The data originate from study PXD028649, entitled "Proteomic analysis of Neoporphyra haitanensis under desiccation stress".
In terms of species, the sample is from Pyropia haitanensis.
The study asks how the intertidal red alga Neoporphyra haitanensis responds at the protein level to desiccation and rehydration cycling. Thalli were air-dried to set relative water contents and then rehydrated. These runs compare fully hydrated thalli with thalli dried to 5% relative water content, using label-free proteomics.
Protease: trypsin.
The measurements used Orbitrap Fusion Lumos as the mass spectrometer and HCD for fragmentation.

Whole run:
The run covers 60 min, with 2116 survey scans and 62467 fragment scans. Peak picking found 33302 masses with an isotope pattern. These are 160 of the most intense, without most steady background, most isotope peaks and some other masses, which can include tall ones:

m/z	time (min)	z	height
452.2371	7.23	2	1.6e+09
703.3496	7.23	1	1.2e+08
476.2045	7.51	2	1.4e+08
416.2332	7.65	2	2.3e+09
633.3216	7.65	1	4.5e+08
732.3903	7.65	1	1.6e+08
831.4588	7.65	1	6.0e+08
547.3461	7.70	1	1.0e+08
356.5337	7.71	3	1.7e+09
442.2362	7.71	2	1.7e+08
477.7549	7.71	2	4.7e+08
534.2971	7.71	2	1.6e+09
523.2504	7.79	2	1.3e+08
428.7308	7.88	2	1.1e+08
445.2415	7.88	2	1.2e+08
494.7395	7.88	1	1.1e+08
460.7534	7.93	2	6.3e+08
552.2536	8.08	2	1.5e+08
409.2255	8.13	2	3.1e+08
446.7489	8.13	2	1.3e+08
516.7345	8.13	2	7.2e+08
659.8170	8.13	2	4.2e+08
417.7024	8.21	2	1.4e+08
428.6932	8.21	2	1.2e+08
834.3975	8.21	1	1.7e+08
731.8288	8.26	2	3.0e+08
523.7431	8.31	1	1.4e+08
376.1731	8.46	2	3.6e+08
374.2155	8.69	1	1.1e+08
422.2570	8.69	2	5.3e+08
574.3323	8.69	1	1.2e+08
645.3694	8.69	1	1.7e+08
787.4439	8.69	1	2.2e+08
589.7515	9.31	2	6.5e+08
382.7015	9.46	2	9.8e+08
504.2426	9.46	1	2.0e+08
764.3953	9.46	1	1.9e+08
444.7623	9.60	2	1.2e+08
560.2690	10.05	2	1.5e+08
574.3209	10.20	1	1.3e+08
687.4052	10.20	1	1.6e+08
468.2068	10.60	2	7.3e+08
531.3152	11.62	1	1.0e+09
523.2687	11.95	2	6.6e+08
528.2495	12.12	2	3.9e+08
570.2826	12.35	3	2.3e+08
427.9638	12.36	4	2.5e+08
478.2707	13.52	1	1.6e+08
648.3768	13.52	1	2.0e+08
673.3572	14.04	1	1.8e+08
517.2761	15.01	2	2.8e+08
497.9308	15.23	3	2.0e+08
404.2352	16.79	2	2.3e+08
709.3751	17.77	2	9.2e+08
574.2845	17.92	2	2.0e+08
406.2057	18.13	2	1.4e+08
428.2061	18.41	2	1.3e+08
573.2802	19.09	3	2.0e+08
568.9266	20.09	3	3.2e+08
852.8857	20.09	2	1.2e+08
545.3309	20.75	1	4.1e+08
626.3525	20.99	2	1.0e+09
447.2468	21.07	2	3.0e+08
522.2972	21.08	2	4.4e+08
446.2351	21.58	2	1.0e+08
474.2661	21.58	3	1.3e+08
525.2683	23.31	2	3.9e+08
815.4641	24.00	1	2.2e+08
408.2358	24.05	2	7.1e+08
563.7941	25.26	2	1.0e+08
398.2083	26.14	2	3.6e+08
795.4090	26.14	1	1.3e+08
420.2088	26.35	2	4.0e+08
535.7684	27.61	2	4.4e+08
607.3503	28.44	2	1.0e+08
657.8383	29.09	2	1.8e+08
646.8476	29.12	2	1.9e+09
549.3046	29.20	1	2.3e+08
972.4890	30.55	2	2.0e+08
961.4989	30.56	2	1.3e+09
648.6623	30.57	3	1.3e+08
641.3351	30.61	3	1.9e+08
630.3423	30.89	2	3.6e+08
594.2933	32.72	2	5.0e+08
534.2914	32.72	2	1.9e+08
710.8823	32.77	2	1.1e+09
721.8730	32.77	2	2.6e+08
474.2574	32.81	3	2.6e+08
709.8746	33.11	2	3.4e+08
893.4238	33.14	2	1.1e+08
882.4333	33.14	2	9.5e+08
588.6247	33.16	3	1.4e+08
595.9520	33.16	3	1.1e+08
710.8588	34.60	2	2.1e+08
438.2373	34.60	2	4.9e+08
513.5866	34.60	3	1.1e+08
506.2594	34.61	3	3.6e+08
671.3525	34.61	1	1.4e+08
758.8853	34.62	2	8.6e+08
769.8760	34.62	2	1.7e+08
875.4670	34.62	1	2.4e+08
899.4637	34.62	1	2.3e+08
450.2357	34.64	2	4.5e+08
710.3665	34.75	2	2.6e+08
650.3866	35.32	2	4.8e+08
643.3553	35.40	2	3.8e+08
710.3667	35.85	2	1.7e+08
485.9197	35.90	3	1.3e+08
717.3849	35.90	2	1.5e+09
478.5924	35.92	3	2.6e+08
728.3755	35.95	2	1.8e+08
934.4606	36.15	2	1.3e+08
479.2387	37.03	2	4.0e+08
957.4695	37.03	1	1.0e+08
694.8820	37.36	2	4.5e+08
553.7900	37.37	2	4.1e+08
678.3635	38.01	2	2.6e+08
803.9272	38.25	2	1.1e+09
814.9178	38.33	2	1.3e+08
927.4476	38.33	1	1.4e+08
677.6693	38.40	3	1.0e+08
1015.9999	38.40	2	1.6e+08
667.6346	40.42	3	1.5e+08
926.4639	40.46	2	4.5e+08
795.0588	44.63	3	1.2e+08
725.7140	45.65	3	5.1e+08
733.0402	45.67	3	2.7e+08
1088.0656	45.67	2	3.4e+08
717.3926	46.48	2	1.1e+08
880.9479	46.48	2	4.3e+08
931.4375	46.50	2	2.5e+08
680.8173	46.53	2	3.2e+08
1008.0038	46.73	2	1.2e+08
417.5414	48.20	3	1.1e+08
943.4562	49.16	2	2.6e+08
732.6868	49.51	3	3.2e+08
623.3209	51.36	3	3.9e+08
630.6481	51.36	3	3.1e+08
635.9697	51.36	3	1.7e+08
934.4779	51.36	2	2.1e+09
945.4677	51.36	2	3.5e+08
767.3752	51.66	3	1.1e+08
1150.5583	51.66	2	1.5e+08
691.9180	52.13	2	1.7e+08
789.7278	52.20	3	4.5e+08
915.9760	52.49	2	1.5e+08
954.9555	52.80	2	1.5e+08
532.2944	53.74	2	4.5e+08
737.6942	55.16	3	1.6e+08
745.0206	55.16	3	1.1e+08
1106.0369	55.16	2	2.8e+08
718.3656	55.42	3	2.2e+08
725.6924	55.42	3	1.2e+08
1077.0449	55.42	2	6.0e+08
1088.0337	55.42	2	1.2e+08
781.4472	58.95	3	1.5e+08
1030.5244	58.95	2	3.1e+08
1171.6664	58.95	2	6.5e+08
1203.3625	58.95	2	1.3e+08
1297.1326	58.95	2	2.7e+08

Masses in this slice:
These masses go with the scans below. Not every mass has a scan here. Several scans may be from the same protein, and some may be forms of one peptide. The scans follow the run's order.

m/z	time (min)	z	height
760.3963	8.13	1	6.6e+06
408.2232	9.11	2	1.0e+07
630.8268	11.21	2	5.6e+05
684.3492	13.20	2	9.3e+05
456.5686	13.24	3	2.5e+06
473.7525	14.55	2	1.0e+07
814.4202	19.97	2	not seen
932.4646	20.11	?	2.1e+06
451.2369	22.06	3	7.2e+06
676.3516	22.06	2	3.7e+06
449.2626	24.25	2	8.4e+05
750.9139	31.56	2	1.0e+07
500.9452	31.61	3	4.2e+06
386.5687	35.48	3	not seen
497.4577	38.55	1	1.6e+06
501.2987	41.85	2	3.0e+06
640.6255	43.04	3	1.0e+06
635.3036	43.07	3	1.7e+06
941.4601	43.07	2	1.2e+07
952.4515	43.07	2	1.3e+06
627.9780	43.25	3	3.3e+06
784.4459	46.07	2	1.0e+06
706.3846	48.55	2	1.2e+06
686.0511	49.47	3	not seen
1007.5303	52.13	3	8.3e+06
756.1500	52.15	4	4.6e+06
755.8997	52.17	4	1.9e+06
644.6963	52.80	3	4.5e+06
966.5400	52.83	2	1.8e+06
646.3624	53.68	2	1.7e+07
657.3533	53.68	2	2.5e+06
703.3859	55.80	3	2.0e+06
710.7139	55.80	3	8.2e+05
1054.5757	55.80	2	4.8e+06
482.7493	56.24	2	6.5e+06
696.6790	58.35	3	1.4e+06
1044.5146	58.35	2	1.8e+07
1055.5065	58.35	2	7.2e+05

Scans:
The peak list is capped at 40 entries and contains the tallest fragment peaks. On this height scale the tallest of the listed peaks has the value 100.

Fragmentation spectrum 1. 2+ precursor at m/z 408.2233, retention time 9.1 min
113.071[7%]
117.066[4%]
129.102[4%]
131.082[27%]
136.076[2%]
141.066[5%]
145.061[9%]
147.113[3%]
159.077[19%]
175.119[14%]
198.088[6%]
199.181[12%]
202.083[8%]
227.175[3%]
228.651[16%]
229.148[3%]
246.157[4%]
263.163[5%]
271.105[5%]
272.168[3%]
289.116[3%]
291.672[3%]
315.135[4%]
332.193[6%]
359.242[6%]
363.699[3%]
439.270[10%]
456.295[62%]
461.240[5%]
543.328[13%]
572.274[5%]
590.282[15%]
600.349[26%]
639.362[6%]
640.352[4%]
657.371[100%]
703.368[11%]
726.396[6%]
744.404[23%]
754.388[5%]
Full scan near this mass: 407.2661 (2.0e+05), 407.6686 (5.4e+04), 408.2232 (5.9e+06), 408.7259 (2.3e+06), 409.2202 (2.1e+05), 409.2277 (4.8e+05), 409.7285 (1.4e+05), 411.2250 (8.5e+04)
What each peak is:
ion	m/z
y1	175.12
y2	246.16
y3	359.24
y4	456.30
y4^2	228.65
y5	543.33
y5^2	272.17
y6	600.35
y7	657.37
y8	744.40
b2	159.08
y4-17	439.27
y5-18^2	263.16
y6-18^2	291.67
y7-18	639.36
y8-18	726.40
y8-18^2	363.70
b2-18	141.07
b3-18	198.09
a2	131.08
internal SG-28	117.07
internal SG	145.06
internal SGG	202.08
internal SGGS	289.12
Candidate: ASGGSPLAR
Conf.: secure
Source protein: Phycobiliprotein ApcE (apcE, M9PS01, Pyropia haitanensis)

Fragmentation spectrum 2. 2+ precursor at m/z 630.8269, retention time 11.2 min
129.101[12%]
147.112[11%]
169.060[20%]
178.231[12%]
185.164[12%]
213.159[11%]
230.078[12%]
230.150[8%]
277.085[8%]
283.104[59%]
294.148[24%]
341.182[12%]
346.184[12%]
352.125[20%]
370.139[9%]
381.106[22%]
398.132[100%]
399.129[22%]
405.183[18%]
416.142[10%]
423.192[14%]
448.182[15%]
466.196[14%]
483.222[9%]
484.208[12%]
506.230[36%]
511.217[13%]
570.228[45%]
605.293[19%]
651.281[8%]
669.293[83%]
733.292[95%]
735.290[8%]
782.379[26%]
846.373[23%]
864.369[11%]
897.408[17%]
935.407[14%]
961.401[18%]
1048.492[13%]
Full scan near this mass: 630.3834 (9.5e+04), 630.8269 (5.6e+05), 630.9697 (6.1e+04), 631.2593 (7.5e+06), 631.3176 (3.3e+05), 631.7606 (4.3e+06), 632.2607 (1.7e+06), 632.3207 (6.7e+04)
What each peak is:
ion	m/z
y1	147.11
y8	864.37
y9	935.41
y10	1048.49
b2	213.16
y1-18	129.10
a2	185.16
Candidate: VIIAGDQSSQDK
Conf.: probable
Source protein: Phycobiliprotein ApcE (apcE, M9PS01, Pyropia haitanensis)

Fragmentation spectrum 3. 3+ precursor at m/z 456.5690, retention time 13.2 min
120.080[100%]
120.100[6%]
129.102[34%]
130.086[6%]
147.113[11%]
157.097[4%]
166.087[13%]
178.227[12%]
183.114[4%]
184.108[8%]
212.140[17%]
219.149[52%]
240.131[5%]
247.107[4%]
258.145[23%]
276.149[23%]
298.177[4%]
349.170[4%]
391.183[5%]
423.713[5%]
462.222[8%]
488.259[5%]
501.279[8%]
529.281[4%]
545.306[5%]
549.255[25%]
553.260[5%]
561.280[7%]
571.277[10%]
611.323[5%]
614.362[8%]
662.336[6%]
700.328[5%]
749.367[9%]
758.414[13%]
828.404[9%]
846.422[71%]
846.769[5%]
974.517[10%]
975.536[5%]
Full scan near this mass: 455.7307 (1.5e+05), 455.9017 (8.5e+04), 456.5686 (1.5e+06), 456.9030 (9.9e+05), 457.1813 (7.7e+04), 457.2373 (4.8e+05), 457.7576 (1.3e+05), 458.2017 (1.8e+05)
What each peak is:
ion	m/z
y1	147.11
y3	391.18
y4	462.22
y5	549.26
y6	662.34
y7	749.37
y8	846.42
y8^2	423.71
y9	974.52
y10^2	561.28
y1-18	129.10
y1-17	130.09
y2-18	258.15
y8-18	828.40
y10-64^2	529.28
a2	219.15
internal PSL	298.18
internal PSLSAD	571.28
imm. F	120.08
Candidate: FVM[Oxidation]KPSLSADEK
Conf.: secure
Source protein: Phycobiliprotein ApcE (apcE, M9PS01, Pyropia haitanensis)

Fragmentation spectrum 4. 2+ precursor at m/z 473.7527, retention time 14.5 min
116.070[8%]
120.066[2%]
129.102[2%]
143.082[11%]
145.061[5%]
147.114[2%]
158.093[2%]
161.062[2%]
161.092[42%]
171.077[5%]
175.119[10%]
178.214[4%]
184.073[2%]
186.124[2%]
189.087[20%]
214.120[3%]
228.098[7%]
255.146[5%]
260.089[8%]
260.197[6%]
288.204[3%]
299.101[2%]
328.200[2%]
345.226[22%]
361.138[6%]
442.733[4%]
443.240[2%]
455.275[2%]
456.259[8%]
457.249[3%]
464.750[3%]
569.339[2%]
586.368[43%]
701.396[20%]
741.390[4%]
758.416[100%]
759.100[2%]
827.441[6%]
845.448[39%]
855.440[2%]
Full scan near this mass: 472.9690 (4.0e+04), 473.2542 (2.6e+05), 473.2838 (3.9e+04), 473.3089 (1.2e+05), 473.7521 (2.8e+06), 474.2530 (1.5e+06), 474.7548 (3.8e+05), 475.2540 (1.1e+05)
What each peak is:
ion	m/z
y1	175.12
y2	288.20
y3	345.23
y5	586.37
y6	701.40
y7	758.42
y8	845.45
b2	189.09
b4	361.14
y1-17	158.09
y3-17	328.20
y4-18	455.28
y4-17	456.26
y5-17	569.34
y7-17	741.39
y8-18	827.44
b2-18	171.08
b3-18	228.10
a2	161.09
parent-18^2	464.75
internal SG	145.06
internal SGD	260.09
Candidate: TSGDLQGLR
Conf.: secure
Source protein: Phycobiliprotein ApcE (apcE, M9PS01, Pyropia haitanensis)

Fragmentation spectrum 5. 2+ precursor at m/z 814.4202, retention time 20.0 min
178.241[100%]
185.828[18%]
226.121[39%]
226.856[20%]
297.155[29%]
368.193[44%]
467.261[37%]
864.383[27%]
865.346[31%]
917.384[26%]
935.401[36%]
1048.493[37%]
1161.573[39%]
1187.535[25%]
Against scan 2, this peptide measures about 367.19 Da heavier. The peaks in common include scan 2's y8, y9 and y10.
What each peak is:
ion	m/z
y8	864.38
y9	935.40
y10	1048.49
y11	1161.57
b2	226.12
b3	297.16
b4	368.19
b5	467.26
y9-18	917.38
Candidate: PQAAVIIAGDQSSQDK
Conf.: probable
Source protein: Phycobiliprotein ApcE (apcE, M9PS01, Pyropia haitanensis)

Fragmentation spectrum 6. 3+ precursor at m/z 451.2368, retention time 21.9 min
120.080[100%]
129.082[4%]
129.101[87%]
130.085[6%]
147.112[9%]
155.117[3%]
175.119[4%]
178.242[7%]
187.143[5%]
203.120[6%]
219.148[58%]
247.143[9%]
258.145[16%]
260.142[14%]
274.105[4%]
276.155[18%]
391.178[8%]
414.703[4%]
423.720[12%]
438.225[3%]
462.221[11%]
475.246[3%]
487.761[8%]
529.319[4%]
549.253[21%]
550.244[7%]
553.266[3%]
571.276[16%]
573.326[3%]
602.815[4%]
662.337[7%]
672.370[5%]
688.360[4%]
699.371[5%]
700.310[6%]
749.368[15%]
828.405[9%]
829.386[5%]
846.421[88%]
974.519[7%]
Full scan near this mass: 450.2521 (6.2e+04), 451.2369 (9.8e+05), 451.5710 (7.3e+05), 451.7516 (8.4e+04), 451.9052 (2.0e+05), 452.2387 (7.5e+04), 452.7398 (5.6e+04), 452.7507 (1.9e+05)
Compared with scan 3, the neutral mass is about 16.00 Da lighter. The peaks in common include scan 3's y3, y4, y5, y6, y7, y8, y8^2 and y9.
What each peak is:
ion	m/z
y1	147.11
y2	276.16
y3	391.18
y4	462.22
y5	549.25
y6	662.34
y7	749.37
y8	846.42
y8^2	423.72
y9	974.52
y9^2	487.76
y11^2	602.82
b2	247.14
y1-18	129.10
y1-17	130.09
y2-18	258.15
y8-18	828.41
y8-17	829.39
y8-18^2	414.70
a2	219.15
internal MK	260.14
internal SAD	274.11
internal PSLSAD	571.28
imm. F	120.08
Candidate: FVMKPSLSADEK
Conf.: secure
Source protein: Phycobiliprotein ApcE (apcE, M9PS01, Pyropia haitanensis)

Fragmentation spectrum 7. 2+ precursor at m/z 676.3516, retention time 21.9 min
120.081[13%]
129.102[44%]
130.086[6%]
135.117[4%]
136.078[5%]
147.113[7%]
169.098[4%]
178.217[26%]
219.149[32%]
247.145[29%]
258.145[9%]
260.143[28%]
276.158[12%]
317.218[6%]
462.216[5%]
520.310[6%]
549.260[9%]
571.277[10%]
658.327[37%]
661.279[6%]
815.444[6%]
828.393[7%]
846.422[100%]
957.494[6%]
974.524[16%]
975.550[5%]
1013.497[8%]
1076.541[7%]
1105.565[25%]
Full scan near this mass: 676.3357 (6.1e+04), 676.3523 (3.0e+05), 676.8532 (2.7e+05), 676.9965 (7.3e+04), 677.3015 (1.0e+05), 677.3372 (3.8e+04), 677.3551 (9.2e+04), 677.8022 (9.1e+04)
Same neutral mass as scan 6, at another charge and at about the same time. Recurring here: scan 6's b2, y1, y2, y4, y5, y8 and y9.
What each peak is:
ion	m/z
y1	147.11
y2	276.16
y4	462.22
y5	549.26
y8	846.42
y9	974.52
y10	1105.57
b2	247.15
b10	1076.54
y1-18	129.10
y1-17	130.09
y2-18	258.15
y8-18	828.39
y9-17	957.49
a2	219.15
internal MK	260.14
internal PSLSAD	571.28
imm. F	120.08
Candidate: FVMKPSLSADEK
Conf.: secure
Source protein: Phycobiliprotein ApcE (apcE, M9PS01, Pyropia haitanensis)

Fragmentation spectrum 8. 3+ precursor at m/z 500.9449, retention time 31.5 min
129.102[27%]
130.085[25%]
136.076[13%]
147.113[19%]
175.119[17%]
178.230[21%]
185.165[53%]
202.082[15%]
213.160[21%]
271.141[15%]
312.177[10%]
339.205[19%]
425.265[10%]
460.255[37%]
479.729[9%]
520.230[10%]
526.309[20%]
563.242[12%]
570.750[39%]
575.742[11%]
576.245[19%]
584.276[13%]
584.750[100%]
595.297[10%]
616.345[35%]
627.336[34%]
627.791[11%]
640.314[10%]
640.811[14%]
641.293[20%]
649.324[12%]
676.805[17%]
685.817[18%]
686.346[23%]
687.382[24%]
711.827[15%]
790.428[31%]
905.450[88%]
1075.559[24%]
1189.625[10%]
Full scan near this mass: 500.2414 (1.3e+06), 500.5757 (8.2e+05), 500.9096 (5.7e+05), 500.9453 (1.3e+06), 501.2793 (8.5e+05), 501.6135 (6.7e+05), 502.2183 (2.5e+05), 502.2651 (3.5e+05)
What each peak is:
ion	m/z
y1	175.12
y4	460.26
y6	616.35
y7	687.38
b3	339.21
imm. Y	136.08
Candidate: LPQIYAQAGVSTPR
Conf.: probable
Source protein: Phycobiliprotein ApcE (apcE, M9PS01, Pyropia haitanensis)

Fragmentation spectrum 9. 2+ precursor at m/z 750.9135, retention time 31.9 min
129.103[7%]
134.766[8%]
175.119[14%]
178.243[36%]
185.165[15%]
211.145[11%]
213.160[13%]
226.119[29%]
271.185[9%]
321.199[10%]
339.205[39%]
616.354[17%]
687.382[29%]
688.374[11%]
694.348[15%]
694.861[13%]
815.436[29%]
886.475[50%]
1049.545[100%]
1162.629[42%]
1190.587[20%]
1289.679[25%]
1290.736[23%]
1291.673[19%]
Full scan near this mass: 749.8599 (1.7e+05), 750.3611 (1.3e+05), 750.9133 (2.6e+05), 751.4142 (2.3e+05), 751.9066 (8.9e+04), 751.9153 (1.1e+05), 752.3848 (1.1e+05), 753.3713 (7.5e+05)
Same neutral mass as scan 8, at another charge and at about the same time. Shared peaks include that scan's b3, y1 and y7.
What each peak is:
ion	m/z
y1	175.12
y7	687.38
y8	815.44
y9	886.48
y10	1049.55
y11	1162.63
b2	211.15
b3	339.21
internal PQ	226.12
Candidate: LPQIYAQAGVSTPR
Conf.: secure
Source protein: Phycobiliprotein ApcE (apcE, M9PS01, Pyropia haitanensis)

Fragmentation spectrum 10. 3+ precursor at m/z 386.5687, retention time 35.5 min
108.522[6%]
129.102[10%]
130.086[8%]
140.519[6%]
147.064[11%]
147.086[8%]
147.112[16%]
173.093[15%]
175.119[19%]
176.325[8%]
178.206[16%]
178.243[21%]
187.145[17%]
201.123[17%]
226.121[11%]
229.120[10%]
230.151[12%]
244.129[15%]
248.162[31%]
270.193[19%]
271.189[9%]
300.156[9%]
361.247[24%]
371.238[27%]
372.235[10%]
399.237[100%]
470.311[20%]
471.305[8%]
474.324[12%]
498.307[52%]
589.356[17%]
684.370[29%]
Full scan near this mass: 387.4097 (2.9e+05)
What each peak is:
ion	m/z
y1	147.11
y2	248.16
y3	361.25
y4	474.32
y5	589.36
b2	270.19
b3	399.24
b4	498.31
b6	684.37
y1-18	129.10
y1-17	130.09
y2-18	230.15
a3	371.24
a4	470.31
internal EV-28	201.12
internal EV	229.12
internal EVA	300.16
Candidate: RLEVADILTK
Conf.: secure
Source protein: Phycobiliprotein ApcE (apcE, M9PS01, Pyropia haitanensis)

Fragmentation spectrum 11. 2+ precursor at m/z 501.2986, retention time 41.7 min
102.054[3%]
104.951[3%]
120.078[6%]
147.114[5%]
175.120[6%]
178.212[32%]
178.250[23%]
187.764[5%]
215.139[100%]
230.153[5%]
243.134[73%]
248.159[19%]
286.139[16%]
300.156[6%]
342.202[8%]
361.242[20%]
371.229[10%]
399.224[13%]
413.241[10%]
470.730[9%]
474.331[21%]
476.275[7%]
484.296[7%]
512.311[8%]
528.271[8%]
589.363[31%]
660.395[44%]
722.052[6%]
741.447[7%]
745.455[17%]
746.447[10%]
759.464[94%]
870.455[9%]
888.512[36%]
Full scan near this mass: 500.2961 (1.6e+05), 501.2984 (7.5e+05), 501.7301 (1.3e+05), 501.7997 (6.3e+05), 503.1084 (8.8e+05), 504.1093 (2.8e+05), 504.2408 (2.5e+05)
Compared with scan 10, this peptide measures about 156.10 Da lighter. The peaks in common include scan 10's y1, y2, y3, y4 and y5. Moved by the same mass: that scan's b3 to 243.13 (b2 here), b4 to 342.20 (b3 here), b6 to 528.27 (b5 here).
What each peak is:
ion	m/z
y1	147.11
y2	248.16
y3	361.24
y4	474.33
y5	589.36
y6	660.40
y7	759.46
y8	888.51
b2	243.13
b3	342.20
b4	413.24
b5	528.27
y2-18	230.15
y7-18	741.45
y7-18^2	371.23
a2	215.14
internal VAD	286.14
internal EVA	300.16
internal VADI	399.22
imm. E	102.05
Candidate: LEVADILTK
Conf.: secure
Source protein: Phycobiliprotein ApcE (apcE, M9PS01, Pyropia haitanensis)

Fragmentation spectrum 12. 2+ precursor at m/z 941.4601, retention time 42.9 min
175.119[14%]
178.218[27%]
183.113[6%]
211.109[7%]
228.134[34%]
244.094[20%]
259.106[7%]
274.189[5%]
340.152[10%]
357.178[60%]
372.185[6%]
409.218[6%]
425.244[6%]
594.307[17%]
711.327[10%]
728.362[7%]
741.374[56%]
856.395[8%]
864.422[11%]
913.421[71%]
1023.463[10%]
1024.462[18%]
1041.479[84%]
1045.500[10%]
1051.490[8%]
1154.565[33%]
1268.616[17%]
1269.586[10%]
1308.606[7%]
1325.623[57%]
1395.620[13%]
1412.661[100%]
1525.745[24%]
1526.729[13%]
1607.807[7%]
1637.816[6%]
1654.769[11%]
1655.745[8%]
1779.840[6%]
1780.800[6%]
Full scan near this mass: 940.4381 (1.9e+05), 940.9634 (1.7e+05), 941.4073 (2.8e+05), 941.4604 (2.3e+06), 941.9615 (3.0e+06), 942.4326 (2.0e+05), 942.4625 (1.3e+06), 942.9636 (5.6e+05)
What each peak is:
ion	m/z
y1	175.12
y3	409.22
y5	594.31
y6	741.37
y7	856.40
y8	913.42
y9	1041.48
y10	1154.57
y11	1268.62
y12	1325.62
y13	1412.66
y14	1525.75
y15	1654.77
b2	228.13
b3	357.18
b7	728.36
y9-18	1023.46
y9-17	1024.46
y12-17	1308.61
y13-17	1395.62
b2-17	211.11
b3-17	340.15
b7-17	711.33
internal NE	244.09
internal SGN	259.11
Candidate: INELSGNIQGDFGQSFR
Conf.: secure
Source protein: Phycobiliprotein ApcE (apcE, M9PS01, Pyropia haitanensis)

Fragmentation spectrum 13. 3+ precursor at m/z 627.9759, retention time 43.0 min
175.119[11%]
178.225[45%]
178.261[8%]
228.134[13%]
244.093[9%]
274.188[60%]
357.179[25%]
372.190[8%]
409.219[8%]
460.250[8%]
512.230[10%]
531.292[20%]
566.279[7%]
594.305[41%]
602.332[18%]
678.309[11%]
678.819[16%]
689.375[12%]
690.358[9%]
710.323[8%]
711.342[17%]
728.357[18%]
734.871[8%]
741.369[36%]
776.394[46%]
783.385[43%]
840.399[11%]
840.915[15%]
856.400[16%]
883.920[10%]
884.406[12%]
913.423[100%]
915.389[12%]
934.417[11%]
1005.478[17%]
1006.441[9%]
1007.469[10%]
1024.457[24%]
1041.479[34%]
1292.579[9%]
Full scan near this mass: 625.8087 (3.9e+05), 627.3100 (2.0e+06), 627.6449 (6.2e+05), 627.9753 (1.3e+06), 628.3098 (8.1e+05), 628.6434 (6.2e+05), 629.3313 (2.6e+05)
Same neutral mass as scan 12, at another charge and at about the same time. Recurring here: scan 12's b7, y1, y3, y5, y6, y7, y8 and y9.
What each peak is:
ion	m/z
y1	175.12
y3	409.22
y5	594.31
y6	741.37
y7	856.40
y8	913.42
y9	1041.48
b2	228.13
b3	357.18
b7	728.36
y9-17	1024.46
y9-18^2	512.23
b7-17	711.34
internal NE	244.09
internal LSGN	372.19
Candidate: INELSGNIQGDFGQSFR
Conf.: secure
Source protein: Phycobiliprotein ApcE (apcE, M9PS01, Pyropia haitanensis)

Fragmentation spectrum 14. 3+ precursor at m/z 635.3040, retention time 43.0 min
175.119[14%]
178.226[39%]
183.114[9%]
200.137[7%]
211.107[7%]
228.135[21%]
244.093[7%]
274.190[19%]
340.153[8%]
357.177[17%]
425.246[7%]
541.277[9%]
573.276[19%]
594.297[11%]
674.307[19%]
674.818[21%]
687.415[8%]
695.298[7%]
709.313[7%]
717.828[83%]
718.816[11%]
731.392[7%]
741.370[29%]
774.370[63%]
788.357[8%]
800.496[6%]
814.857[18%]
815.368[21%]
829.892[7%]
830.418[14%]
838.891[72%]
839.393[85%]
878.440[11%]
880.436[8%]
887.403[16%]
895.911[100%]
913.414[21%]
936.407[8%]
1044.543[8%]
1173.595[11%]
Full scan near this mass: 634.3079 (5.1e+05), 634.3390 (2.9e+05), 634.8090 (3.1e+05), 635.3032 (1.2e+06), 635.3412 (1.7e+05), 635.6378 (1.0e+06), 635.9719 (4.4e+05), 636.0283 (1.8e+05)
Compared with scan 13, this peptide measures about 21.98 Da heavier. Recurring here: that scan's b2, b3, y1, y5 and y6.
What each peak is:
ion	m/z
y1	175.12
y5	594.30
y6	741.37
y12^2	674.31
y13^2	717.83
y14^2	774.37
y15^2	838.89
y16^2	895.91
b2	228.14
b3	357.18
y13-17^2	709.31
y15-18^2	829.89
y16-17^2	887.40
b2-17	211.11
b3-17	340.15
a2	200.14
internal NE	244.09
y15^2+i	839.39
Candidate: INELSGNIQGDFGQSFR with a sodium ion in place of a proton (+21.982 Da) (unlocalised)
Conf.: probable
Source protein: Phycobiliprotein ApcE (apcE, M9PS01, Pyropia haitanensis)

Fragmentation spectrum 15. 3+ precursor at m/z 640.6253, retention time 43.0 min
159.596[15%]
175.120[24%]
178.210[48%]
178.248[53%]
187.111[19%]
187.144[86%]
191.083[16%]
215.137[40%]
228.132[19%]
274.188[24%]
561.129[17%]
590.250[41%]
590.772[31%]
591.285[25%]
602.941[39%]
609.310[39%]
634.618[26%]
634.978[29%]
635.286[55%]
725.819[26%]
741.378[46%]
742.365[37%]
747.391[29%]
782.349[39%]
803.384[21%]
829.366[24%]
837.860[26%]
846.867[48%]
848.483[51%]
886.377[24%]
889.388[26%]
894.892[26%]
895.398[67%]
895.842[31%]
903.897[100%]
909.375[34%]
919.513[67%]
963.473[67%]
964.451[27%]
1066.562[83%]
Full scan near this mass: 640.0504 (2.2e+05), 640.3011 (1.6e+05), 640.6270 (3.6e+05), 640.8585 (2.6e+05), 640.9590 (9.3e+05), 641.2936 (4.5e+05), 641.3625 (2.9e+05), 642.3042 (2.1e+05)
What each peak is:
ion	m/z
y1	175.12
y6	741.38
y13^2	725.82
y14^2	782.35
y15^2	846.87
y16^2	903.90
b2	228.13
y15-18^2	837.86
y16-18^2	894.89
y16-17^2	895.40
parent-18^3	634.62
Candidate: INELSGNIQGDFGQSFR with a calcium ion in place of two protons (+37.947 Da); the site is not settled
Conf.: uncertain
Source protein: Phycobiliprotein ApcE (apcE, M9PS01, Pyropia haitanensis), if the peptide is right

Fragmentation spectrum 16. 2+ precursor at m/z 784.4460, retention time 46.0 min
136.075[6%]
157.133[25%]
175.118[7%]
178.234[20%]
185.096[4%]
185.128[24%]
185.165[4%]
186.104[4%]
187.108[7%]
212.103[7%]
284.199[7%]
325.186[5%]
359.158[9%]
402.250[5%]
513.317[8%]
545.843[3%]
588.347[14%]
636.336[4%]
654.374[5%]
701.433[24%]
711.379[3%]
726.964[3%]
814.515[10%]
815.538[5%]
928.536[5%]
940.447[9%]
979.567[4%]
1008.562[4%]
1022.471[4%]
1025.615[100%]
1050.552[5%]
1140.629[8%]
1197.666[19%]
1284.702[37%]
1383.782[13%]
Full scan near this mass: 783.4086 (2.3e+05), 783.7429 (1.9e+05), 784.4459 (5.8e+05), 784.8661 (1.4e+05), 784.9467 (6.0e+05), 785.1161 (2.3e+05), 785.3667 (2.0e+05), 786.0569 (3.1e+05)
What each peak is:
ion	m/z
y1	175.12
y3	402.25
y5	588.35
y6	701.43
y7	814.52
y9	1025.62
y9^2	513.32
y10	1140.63
y11	1197.67
y12	1284.70
y13	1383.78
b2	185.13
b3	284.20
b11-17	1050.55
a2	157.13
internal VS	187.11
internal PN	212.10
internal PNI	325.19
internal VSGD	359.16
Candidate: AIVSGDPNILSVNIR
Conf.: secure
Source protein: Phycobiliprotein ApcE (apcE, M9PS01, Pyropia haitanensis)

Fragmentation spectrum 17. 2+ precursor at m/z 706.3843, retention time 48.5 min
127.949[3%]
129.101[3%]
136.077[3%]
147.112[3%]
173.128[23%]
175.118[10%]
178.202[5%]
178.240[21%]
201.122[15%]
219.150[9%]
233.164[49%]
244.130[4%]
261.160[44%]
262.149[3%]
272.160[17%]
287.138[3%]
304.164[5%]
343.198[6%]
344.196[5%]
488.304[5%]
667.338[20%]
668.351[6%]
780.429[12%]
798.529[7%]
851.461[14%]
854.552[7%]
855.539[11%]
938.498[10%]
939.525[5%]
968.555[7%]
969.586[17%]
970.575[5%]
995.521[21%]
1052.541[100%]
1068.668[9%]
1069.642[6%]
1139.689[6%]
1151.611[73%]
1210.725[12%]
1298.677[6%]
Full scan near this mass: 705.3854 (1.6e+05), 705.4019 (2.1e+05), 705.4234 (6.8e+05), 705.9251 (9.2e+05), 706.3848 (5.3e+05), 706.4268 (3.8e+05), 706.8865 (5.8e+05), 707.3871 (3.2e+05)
What each peak is:
ion	m/z
y1	175.12
y2	304.16
y5	667.34
y6	780.43
y7	851.46
y8	938.50
y10	1052.54
y11	1151.61
y12	1298.68
b2	261.16
b10	995.52
y2-17	287.14
a2	233.16
internal IS-28	173.13
internal IS	201.12
internal SAI	272.16
imm. Y	136.08
Candidate: IFVGGSAISYLER
Conf.: secure
Source protein: Phycobiliprotein ApcE (apcE, M9PS01, Pyropia haitanensis)

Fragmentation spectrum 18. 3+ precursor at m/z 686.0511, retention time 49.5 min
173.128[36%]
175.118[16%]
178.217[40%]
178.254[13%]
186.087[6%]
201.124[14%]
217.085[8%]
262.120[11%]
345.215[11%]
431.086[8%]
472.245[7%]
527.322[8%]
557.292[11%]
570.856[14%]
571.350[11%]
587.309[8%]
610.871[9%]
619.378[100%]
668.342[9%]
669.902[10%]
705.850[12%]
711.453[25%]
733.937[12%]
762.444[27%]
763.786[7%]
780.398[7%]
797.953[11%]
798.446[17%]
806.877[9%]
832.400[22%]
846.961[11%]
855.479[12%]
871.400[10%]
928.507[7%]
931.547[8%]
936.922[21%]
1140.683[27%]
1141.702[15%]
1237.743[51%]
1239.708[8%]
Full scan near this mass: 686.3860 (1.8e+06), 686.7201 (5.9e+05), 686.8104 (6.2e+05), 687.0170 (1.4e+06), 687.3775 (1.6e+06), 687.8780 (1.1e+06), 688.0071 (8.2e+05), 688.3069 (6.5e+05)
What each peak is:
ion	m/z
y1	175.12
y6	711.45
y10	1140.68
y10^2	570.86
y11	1237.74
y11^2	619.38
y12^2	669.90
y14^2	733.94
y15^2	762.44
y16^2	797.95
y18^2	928.51
b2	201.12
y11-17^2	610.87
a2	173.13
internal NA	186.09
internal FN	262.12
Candidate: SLFNAGGATPPGFKPINVLR
Conf.: probable
Source protein: Phycobiliprotein ApcE (apcE, M9PS01, Pyropia haitanensis)

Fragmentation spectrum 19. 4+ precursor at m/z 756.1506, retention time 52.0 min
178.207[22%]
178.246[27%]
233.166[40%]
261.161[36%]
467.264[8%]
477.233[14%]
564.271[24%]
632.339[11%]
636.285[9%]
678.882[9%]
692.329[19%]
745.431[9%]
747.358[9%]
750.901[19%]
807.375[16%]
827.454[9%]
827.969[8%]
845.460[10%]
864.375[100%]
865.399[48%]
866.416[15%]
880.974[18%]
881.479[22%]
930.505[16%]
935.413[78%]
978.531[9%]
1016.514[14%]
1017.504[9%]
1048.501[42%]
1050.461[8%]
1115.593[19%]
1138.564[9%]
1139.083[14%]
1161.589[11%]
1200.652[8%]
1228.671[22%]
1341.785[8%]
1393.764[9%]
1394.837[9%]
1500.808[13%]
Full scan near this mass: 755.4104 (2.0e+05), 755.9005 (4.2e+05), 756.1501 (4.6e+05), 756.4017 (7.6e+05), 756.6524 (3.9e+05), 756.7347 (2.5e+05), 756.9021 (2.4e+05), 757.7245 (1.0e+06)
What each peak is:
ion	m/z
y4	477.23
y5	564.27
y6	692.33
y8	864.38
y9	935.41
y10	1048.50
y11	1161.59
y21^2	1138.56
b2	261.16
b7	632.34
b8	745.43
b13	1393.76
b16^2	845.46
b17^2	880.97
b18^2	930.51
b19-17^2	978.53
a2	233.17
internal PQAAV	467.26
b17^2+i	881.48
Candidate: IFVGGSAISYLERPQAAVIIAGDQSSQDK as its M+1 isotope
Conf.: probable
Source protein: Phycobiliprotein ApcE (apcE, M9PS01, Pyropia haitanensis)

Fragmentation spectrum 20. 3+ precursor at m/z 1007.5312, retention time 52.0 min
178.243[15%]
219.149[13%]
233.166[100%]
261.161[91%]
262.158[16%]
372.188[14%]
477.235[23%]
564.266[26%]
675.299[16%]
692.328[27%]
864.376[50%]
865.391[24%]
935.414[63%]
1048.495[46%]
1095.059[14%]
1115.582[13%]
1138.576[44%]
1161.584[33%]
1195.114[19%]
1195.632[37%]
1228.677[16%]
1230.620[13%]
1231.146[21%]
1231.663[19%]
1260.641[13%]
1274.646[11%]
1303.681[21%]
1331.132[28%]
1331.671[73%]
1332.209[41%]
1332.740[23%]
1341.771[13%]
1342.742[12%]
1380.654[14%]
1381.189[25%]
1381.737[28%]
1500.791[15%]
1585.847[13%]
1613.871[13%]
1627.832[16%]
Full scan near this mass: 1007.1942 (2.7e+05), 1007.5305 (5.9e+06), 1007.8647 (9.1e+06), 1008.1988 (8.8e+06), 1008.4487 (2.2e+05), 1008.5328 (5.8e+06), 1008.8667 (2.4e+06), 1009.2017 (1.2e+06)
Against scan 5, the neutral mass is about 1392.75 Da heavier. Recurring here: scan 5's y8, y9, y10 and y11.
What each peak is:
ion	m/z
y4	477.24
y5	564.27
y6	692.33
y8	864.38
y9	935.41
y10	1048.50
y11	1161.58
y12	1260.64
y13	1331.67
y16	1627.83
y20^2	1095.06
y21^2	1138.58
y22^2	1195.11
y23^2	1230.62
b2	261.16
y3-18	372.19
y6-17	675.30
a2	233.17
Candidate: IFVGGSAISYLERPQAAVIIAGDQSSQDK
Conf.: secure
Source protein: Phycobiliprotein ApcE (apcE, M9PS01, Pyropia haitanensis)

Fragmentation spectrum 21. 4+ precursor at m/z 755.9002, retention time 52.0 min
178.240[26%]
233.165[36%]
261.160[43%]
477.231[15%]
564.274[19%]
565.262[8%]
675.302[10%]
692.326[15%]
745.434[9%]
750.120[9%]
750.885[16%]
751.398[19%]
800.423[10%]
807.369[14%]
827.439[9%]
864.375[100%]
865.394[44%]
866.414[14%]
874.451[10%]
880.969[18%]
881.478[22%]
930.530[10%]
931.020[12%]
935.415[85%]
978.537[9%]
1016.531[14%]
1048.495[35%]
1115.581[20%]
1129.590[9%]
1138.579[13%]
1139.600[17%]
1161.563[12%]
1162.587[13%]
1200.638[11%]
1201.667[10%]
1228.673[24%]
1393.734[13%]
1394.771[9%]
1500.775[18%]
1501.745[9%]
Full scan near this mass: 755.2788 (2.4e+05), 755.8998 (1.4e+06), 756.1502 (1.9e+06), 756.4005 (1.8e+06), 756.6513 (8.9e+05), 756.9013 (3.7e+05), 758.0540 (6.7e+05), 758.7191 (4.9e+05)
The same neutral mass as scan 20, at another charge and at about the same time. The peaks in common include that scan's b2, y4, y6, y8, y9, y10, y11 and y21^2.
What each peak is:
ion	m/z
y4	477.23
y6	692.33
y8	864.38
y9	935.42
y10	1048.50
y11	1161.56
y21^2	1138.58
b2	261.16
b8	745.43
b13	1393.73
b17^2	880.97
y6-17	675.30
y21-18^2	1129.59
b19-17^2	978.54
a2	233.17
parent-18^4	751.40
b17^2+i	881.48
Candidate: IFVGGSAISYLERPQAAVIIAGDQSSQDK
Conf.: probable
Source protein: Phycobiliprotein ApcE (apcE, M9PS01, Pyropia haitanensis)

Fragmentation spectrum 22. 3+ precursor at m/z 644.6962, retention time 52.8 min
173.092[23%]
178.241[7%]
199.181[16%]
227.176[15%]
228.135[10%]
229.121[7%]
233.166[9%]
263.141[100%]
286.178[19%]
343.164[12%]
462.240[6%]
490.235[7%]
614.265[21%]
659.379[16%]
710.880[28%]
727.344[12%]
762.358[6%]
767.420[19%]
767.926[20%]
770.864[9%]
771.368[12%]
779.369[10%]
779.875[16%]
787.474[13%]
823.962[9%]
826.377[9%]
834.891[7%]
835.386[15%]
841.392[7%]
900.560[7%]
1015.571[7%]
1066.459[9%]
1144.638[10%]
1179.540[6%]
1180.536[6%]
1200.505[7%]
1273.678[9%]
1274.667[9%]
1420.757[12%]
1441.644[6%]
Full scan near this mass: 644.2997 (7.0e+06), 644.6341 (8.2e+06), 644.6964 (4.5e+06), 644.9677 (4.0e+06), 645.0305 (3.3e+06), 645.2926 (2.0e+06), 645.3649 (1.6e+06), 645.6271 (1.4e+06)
What each peak is:
ion	m/z
y6	659.38
y7	787.47
y8	900.56
y9	1015.57
y10	1144.64
y11	1273.68
y12	1420.76
y12^2	710.88
y13^2	767.42
y14^2	823.96
b2	173.09
b3	286.18
y13^2+i	767.93
Candidate: TALLIFEEDIKGQDLVK
Conf.: secure
Source protein: Phycobiliprotein ApcE (apcE, M9PS01, Pyropia haitanensis)

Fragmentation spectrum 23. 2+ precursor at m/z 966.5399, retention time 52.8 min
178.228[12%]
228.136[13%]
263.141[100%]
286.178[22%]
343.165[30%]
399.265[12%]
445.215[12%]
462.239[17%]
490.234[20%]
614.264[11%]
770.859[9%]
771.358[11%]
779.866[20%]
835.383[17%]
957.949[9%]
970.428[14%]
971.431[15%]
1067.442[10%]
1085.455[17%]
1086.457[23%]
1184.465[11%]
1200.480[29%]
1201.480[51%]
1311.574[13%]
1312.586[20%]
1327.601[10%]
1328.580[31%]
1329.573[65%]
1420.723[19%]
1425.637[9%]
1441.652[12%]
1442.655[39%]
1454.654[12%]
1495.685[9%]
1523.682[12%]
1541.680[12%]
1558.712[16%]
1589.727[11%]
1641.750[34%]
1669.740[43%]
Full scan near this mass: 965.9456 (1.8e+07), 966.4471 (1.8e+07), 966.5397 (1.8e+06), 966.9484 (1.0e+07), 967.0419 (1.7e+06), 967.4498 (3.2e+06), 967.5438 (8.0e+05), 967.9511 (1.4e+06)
What each peak is:
ion	m/z
y12	1420.72
b3	286.18
b4	399.27
Candidate: TALLIFEEDIKGQDLVK
Conf.: uncertain
Source protein: Phycobiliprotein ApcE (apcE, M9PS01, Pyropia haitanensis), if the peptide is right

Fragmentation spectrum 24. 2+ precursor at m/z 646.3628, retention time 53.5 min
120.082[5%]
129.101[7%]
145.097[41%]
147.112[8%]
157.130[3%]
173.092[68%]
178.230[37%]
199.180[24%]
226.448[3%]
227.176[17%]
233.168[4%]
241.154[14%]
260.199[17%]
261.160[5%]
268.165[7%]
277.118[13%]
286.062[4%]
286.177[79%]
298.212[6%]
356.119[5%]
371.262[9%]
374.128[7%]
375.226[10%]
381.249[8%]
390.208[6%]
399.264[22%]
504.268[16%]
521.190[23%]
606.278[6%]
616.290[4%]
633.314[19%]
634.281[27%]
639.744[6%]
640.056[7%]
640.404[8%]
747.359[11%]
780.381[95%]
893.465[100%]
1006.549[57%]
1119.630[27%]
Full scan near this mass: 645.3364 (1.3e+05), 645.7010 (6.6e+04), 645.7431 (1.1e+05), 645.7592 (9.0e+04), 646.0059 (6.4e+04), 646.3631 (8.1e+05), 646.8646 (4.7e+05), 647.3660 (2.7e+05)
Compared with scan 22, the neutral mass is about 640.36 Da lighter. Recurring here: scan 22's b2 and b3. Moved by the same mass: scan 22's y7 to 147.11 (y1 here), y8 to 260.20 (y2 here), y9 to 375.23 (y3 here), y11 to 633.31 (y5 here).
What each peak is:
ion	m/z
y1	147.11
y2	260.20
y3	375.23
y4	504.27
y5	633.31
y6	780.38
y7	893.47
y8	1006.55
y9	1119.63
b2	173.09
b3	286.18
b4	399.26
y1-18	129.10
y5-17	616.29
b3-18	268.17
b4-18	381.25
a2	145.10
internal LL-28	199.18
internal LL	227.18
internal IF-28	233.17
internal IF	261.16
internal FE	277.12
internal ALL	298.21
internal FEED	521.19
imm. F	120.08
Candidate: TALLIFEEDIK
Conf.: secure
Source protein: Phycobiliprotein ApcE (apcE, M9PS01, Pyropia haitanensis)

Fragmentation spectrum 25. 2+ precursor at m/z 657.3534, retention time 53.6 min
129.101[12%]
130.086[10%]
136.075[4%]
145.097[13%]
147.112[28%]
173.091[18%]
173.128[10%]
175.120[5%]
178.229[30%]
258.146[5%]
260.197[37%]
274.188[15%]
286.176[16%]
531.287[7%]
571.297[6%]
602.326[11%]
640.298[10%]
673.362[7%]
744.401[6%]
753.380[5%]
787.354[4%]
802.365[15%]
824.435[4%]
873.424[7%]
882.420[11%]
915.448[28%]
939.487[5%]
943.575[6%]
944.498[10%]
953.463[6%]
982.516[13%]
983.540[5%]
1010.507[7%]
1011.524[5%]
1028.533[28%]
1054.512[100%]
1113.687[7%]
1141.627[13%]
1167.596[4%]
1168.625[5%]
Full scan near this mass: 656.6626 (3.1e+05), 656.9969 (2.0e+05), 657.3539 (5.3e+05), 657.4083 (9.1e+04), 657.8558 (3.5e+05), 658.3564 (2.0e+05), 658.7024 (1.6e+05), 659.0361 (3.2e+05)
Relative to scan 24, the neutral mass is about 21.98 Da heavier. Recurring here: scan 24's b2, b3, y1 and y2. Shifted by that mass: scan 24's y6 to 802.37, y7 to 915.45, y8 to 1028.53, y9 to 1141.63.
What each peak is:
ion	m/z
y1	147.11
y2	260.20
y6	802.37
y7	915.45
y8	1028.53
y9	1141.63
b2	173.09
b3	286.18
b8	939.49
b9	1054.51
b10	1167.60
y1-18	129.10
y1-17	130.09
y8-18	1010.51
a2	145.10
Candidate: TALLIFEEDIK and a sodium ion in place of a proton (+21.982 Da), position not fixed by the fragments
Conf.: probable
Source protein: Phycobiliprotein ApcE (apcE, M9PS01, Pyropia haitanensis)

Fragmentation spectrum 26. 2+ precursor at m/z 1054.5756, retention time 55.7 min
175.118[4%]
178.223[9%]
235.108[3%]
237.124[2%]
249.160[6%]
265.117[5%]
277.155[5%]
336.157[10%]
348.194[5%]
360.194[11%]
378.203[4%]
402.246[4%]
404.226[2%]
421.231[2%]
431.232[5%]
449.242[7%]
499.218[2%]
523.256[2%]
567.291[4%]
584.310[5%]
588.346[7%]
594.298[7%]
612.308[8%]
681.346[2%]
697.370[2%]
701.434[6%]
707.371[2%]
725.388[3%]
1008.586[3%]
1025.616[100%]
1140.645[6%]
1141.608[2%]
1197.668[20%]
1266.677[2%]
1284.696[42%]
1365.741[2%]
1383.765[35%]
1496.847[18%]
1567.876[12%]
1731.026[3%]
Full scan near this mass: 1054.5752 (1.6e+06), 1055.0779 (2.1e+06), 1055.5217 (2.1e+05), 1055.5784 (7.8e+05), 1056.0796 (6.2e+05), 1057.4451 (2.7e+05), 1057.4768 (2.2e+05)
Compared with scan 16, this peptide measures about 540.26 Da heavier. The peaks in common include that scan's y3, y5, y6, y9, y10, y11, y12 and y13. Moved by the same mass: scan 16's b2 to 725.39 (b6 here).
What each peak is:
ion	m/z
y1	175.12
y3	402.25
y5	588.35
y6	701.43
y9	1025.62
y10	1140.65
y11	1197.67
y12	1284.70
y13	1383.77
y14	1496.85
y15	1567.88
b2	277.16
b3	378.20
b5	612.31
b6	725.39
y9-17	1008.59
y12-18	1266.68
y13-18	1365.74
b3-18	360.19
b4-18	523.26
b5-18	594.30
b6-18	707.37
a2	249.16
a5	584.31
internal YA	235.11
internal TY-28	237.12
internal TY	265.12
internal TYA	336.16
internal YAI	348.19
internal LTYA	449.24
Candidate: YLTYAIVSGDPNILSVNIR
Conf.: secure
Source protein: Phycobiliprotein ApcE (apcE, M9PS01, Pyropia haitanensis)

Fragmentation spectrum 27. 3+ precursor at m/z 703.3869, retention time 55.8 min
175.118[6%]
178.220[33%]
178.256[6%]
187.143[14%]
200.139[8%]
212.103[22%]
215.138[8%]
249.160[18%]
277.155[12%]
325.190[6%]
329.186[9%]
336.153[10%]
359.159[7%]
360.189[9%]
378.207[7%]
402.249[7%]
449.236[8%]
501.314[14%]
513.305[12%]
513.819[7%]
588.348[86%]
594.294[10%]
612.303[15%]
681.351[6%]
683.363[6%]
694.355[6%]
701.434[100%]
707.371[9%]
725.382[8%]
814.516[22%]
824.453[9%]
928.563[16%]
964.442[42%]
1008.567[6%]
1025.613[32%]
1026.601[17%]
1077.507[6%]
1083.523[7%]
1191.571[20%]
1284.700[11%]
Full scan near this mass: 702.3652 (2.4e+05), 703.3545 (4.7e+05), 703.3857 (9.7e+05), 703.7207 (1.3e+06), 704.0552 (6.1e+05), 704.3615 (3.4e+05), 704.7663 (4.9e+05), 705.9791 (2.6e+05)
The same neutral mass as scan 26, at another charge and at about the same time. Recurring here: that scan's b5, b6, y1, y3, y5, y6, y9 and y12.
What each peak is:
ion	m/z
y1	175.12
y3	402.25
y4	501.31
y5	588.35
y6	701.43
y7	814.52
y8	928.56
y9	1025.61
y9^2	513.31
y12	1284.70
b2	277.16
b3	378.21
b5	612.30
b6	725.38
b7	824.45
b10	1083.52
y9-17	1008.57
b3-18	360.19
b5-18	594.29
b6-18	707.37
a2	249.16
internal LT-28	187.14
internal PN	212.10
internal LT	215.14
internal PNI	325.19
internal VSGD	359.16
Candidate: YLTYAIVSGDPNILSVNIR
Conf.: secure
Source protein: Phycobiliprotein ApcE (apcE, M9PS01, Pyropia haitanensis)

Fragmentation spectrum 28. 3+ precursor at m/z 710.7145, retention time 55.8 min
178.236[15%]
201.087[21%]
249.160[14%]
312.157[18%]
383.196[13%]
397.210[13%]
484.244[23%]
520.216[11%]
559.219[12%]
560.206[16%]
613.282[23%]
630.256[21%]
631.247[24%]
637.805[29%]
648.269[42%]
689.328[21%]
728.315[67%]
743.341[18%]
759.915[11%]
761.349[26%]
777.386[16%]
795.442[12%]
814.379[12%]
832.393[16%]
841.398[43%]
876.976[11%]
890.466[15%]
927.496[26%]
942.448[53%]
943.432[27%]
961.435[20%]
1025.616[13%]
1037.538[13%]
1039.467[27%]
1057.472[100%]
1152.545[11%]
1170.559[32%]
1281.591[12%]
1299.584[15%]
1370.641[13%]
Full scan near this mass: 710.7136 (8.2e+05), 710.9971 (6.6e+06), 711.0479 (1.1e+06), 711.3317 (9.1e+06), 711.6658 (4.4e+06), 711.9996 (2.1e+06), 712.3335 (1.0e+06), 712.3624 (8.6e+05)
What each peak is:
ion	m/z
y9	1025.62
y14^2	759.92
y15^2	795.44
y16^2	876.98
y17^2	927.50
b12-17	1299.58
a2	249.16
Candidate: YLTYAIVSGDPNILSVNIR with a sodium ion in place of a proton (+21.982 Da) (unlocalised)
Conf.: uncertain
Source protein: Phycobiliprotein ApcE (apcE, M9PS01, Pyropia haitanensis), if the peptide is right

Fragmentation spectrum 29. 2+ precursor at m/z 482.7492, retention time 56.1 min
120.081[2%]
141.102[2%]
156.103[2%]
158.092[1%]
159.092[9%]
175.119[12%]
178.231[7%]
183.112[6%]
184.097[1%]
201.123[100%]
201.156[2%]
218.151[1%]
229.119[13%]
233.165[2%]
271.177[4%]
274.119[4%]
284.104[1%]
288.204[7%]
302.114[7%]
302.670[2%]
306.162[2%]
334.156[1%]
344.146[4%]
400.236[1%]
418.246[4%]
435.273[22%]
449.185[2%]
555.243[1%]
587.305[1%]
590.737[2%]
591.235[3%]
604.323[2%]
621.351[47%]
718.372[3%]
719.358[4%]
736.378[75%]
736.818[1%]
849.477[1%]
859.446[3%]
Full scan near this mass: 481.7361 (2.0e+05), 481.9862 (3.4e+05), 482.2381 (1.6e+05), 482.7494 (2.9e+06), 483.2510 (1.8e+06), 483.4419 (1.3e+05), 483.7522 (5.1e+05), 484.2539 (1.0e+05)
What each peak is:
ion	m/z
y1	175.12
y2	288.20
y3	435.27
y4	621.35
y5	736.38
b2	229.12
b3	344.15
y1-17	158.09
y2-17	271.18
y3-17	418.25
y4-17	604.32
y4-17^2	302.67
y5-18	718.37
y5-17	719.36
a2	201.12
internal DW-28	274.12
internal DW	302.11
internal WF-28	306.16
internal WF	334.16
internal DWF	449.19
imm. F	120.08
imm. W	159.09
Candidate: DLDWFLR
Conf.: secure
Source protein: Phycobiliprotein ApcE (apcE, M9PS01, Pyropia haitanensis)

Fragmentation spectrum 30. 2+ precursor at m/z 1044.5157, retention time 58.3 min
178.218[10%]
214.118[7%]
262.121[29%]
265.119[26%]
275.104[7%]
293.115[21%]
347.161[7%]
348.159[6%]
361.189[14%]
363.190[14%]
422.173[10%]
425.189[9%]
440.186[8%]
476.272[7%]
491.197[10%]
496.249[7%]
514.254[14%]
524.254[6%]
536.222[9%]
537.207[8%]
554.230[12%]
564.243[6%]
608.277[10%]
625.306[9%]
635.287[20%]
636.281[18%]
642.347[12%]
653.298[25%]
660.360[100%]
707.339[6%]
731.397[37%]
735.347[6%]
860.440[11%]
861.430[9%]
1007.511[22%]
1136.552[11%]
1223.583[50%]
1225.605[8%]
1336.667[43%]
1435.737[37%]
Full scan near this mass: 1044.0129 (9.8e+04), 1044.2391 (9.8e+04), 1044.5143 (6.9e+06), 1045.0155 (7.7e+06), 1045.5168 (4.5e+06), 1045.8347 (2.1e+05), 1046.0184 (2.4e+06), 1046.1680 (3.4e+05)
What each peak is:
ion	m/z
y3	363.19
y4	476.27
y6	660.36
y7	731.40
y8	860.44
y9	1007.51
y10	1136.55
y11	1223.58
y12	1336.67
y13	1435.74
b2	293.12
b3	440.19
b4	554.23
b5	653.30
y6-18	642.35
b2-18	275.10
b3-18	422.17
b4-18	536.22
b5-18	635.29
a2	265.12
a5	625.31
internal NV	214.12
internal FN	262.12
internal FEA	348.16
internal FNV	361.19
internal PSLTD	514.25
internal YFNV	524.25
Candidate: EYFNVVISEFEAPSLTDK
Conf.: secure
Source protein: Phycobiliprotein ApcE (apcE, M9PS01, Pyropia haitanensis)

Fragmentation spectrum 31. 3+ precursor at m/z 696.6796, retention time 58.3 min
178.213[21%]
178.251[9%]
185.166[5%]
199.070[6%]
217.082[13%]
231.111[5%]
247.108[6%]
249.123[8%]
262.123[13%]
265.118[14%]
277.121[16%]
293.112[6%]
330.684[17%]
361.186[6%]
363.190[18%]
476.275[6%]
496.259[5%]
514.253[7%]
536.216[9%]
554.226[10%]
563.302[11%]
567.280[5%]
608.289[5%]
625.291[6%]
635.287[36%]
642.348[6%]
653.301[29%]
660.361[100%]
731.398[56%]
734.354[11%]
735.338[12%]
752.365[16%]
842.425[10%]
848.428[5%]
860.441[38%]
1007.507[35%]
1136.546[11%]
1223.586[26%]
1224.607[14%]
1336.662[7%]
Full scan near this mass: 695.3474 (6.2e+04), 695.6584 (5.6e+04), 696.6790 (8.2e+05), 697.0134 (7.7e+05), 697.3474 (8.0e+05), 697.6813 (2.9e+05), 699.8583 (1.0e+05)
The same neutral mass as scan 30, in a different charge state and at about the same time. The peaks in common include that scan's y4, y6, y7, y8, y9, y10, y11 and y12.
What each peak is:
ion	m/z
y3	363.19
y4	476.28
y5	563.30
y6	660.36
y6^2	330.68
y7	731.40
y8	860.44
y9	1007.51
y10	1136.55
y11	1223.59
y12	1336.66
b2	293.11
b4	554.23
b5	653.30
b6	752.37
y6-18	642.35
y8-18	842.43
b4-18	536.22
b5-18	635.29
b6-18	734.35
b6-17	735.34
b7-17	848.43
a2	265.12
internal SE-18	199.07
internal SE	217.08
internal EF-28	249.12
internal EF	277.12
internal FNV	361.19
internal PSLTD	514.25
Candidate: EYFNVVISEFEAPSLTDK
Conf.: secure
Source protein: Phycobiliprotein ApcE (apcE, M9PS01, Pyropia haitanensis)

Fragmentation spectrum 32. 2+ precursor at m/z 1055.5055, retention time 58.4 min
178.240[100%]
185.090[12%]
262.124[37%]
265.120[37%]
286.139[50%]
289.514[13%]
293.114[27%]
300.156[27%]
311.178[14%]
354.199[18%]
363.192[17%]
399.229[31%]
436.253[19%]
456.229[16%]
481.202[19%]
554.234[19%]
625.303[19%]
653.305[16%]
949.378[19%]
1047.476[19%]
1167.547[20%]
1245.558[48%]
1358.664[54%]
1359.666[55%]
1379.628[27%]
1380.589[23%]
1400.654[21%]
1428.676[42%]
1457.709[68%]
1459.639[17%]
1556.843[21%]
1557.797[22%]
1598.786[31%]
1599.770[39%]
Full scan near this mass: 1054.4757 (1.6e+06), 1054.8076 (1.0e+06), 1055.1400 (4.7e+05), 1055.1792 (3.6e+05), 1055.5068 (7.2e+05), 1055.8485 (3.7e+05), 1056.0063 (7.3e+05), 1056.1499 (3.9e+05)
What each peak is:
ion	m/z
y3	363.19
y11	1245.56
y12	1358.66
y13	1457.71
b2	293.11
b4	554.23
b5	653.31
b11	1379.63
a2	265.12
a5	625.30
internal PSLT	399.23
y12+i	1359.67
Candidate: EYFNVVISEFEAPSLTDK + a sodium ion in place of a proton (+21.982 Da) (site open)
Conf.: uncertain
Source protein: Phycobiliprotein ApcE (apcE, M9PS01, Pyropia haitanensis), if the peptide is right

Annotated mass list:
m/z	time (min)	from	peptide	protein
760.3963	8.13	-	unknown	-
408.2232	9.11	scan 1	ASGGSPLAR	apcE
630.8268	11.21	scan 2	VIIAGDQSSQDK	apcE
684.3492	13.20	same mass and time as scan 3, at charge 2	FVM[Oxidation]KPSLSADEK	apcE
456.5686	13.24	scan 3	FVM[Oxidation]KPSLSADEK	apcE
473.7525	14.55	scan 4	TSGDLQGLR	apcE
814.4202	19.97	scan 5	PQAAVIIAGDQSSQDK	apcE
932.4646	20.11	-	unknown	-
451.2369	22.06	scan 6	FVMKPSLSADEK	apcE
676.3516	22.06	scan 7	FVMKPSLSADEK	apcE
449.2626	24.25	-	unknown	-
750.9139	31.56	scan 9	LPQIYAQAGVSTPR	apcE
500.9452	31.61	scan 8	LPQIYAQAGVSTPR	apcE
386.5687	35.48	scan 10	RLEVADILTK	apcE
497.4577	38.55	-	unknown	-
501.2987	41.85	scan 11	LEVADILTK	apcE
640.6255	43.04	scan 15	INELSGNIQGDFGQSFR, carrying a calcium ion in place of two protons (+37.947 Da) at an undetermined site (only a guess)	apcE, if the peptide is right
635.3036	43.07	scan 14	INELSGNIQGDFGQSFR + a sodium ion in place of a proton (+21.982 Da) (site open)	apcE
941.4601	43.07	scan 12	INELSGNIQGDFGQSFR	apcE
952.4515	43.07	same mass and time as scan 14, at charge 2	INELSGNIQGDFGQSFR, carrying a sodium ion in place of a proton (+21.982 Da) at an undetermined site	apcE
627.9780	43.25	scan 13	INELSGNIQGDFGQSFR	apcE
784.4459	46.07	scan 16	AIVSGDPNILSVNIR	apcE
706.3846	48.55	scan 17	IFVGGSAISYLER	apcE
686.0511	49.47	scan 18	SLFNAGGATPPGFKPINVLR	apcE
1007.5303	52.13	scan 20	IFVGGSAISYLERPQAAVIIAGDQSSQDK	apcE
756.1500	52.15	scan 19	IFVGGSAISYLERPQAAVIIAGDQSSQDK as its M+1 isotope	apcE
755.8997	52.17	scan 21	IFVGGSAISYLERPQAAVIIAGDQSSQDK	apcE
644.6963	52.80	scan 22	TALLIFEEDIKGQDLVK	apcE
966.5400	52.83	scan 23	TALLIFEEDIKGQDLVK (uncertain)	apcE, if the peptide is right
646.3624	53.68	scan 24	TALLIFEEDIK	apcE
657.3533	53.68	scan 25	TALLIFEEDIK with a sodium ion in place of a proton (+21.982 Da); the site is not settled	apcE
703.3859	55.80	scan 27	YLTYAIVSGDPNILSVNIR	apcE
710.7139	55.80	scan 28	YLTYAIVSGDPNILSVNIR + a sodium ion in place of a proton (+21.982 Da) (site open) (only a guess)	apcE, if the peptide is right
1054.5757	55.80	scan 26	YLTYAIVSGDPNILSVNIR	apcE
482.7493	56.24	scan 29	DLDWFLR	apcE
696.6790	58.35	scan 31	EYFNVVISEFEAPSLTDK	apcE
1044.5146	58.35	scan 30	EYFNVVISEFEAPSLTDK	apcE
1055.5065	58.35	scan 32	EYFNVVISEFEAPSLTDK with a sodium ion in place of a proton (+21.982 Da); the site is not settled (only a guess)	apcE, if the peptide is right

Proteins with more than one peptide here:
- Scans 1, 2, 3, 4, 5, 6, 7, 8, 9, 10, 11, 12, 13, 14, 16, 17, 18, 19, 20, 21, 22, 24, 25, 26, 27, 29, 30 and 31: 18 peptides of Phycobiliprotein ApcE (apcE, M9PS01, Pyropia haitanensis). These scans cover residues 5-13, 53-62, 75-140, 152-177, 202-236 and 241-275 of its 886 residues. Scans 15, 23, 28 and 32 may belong here too.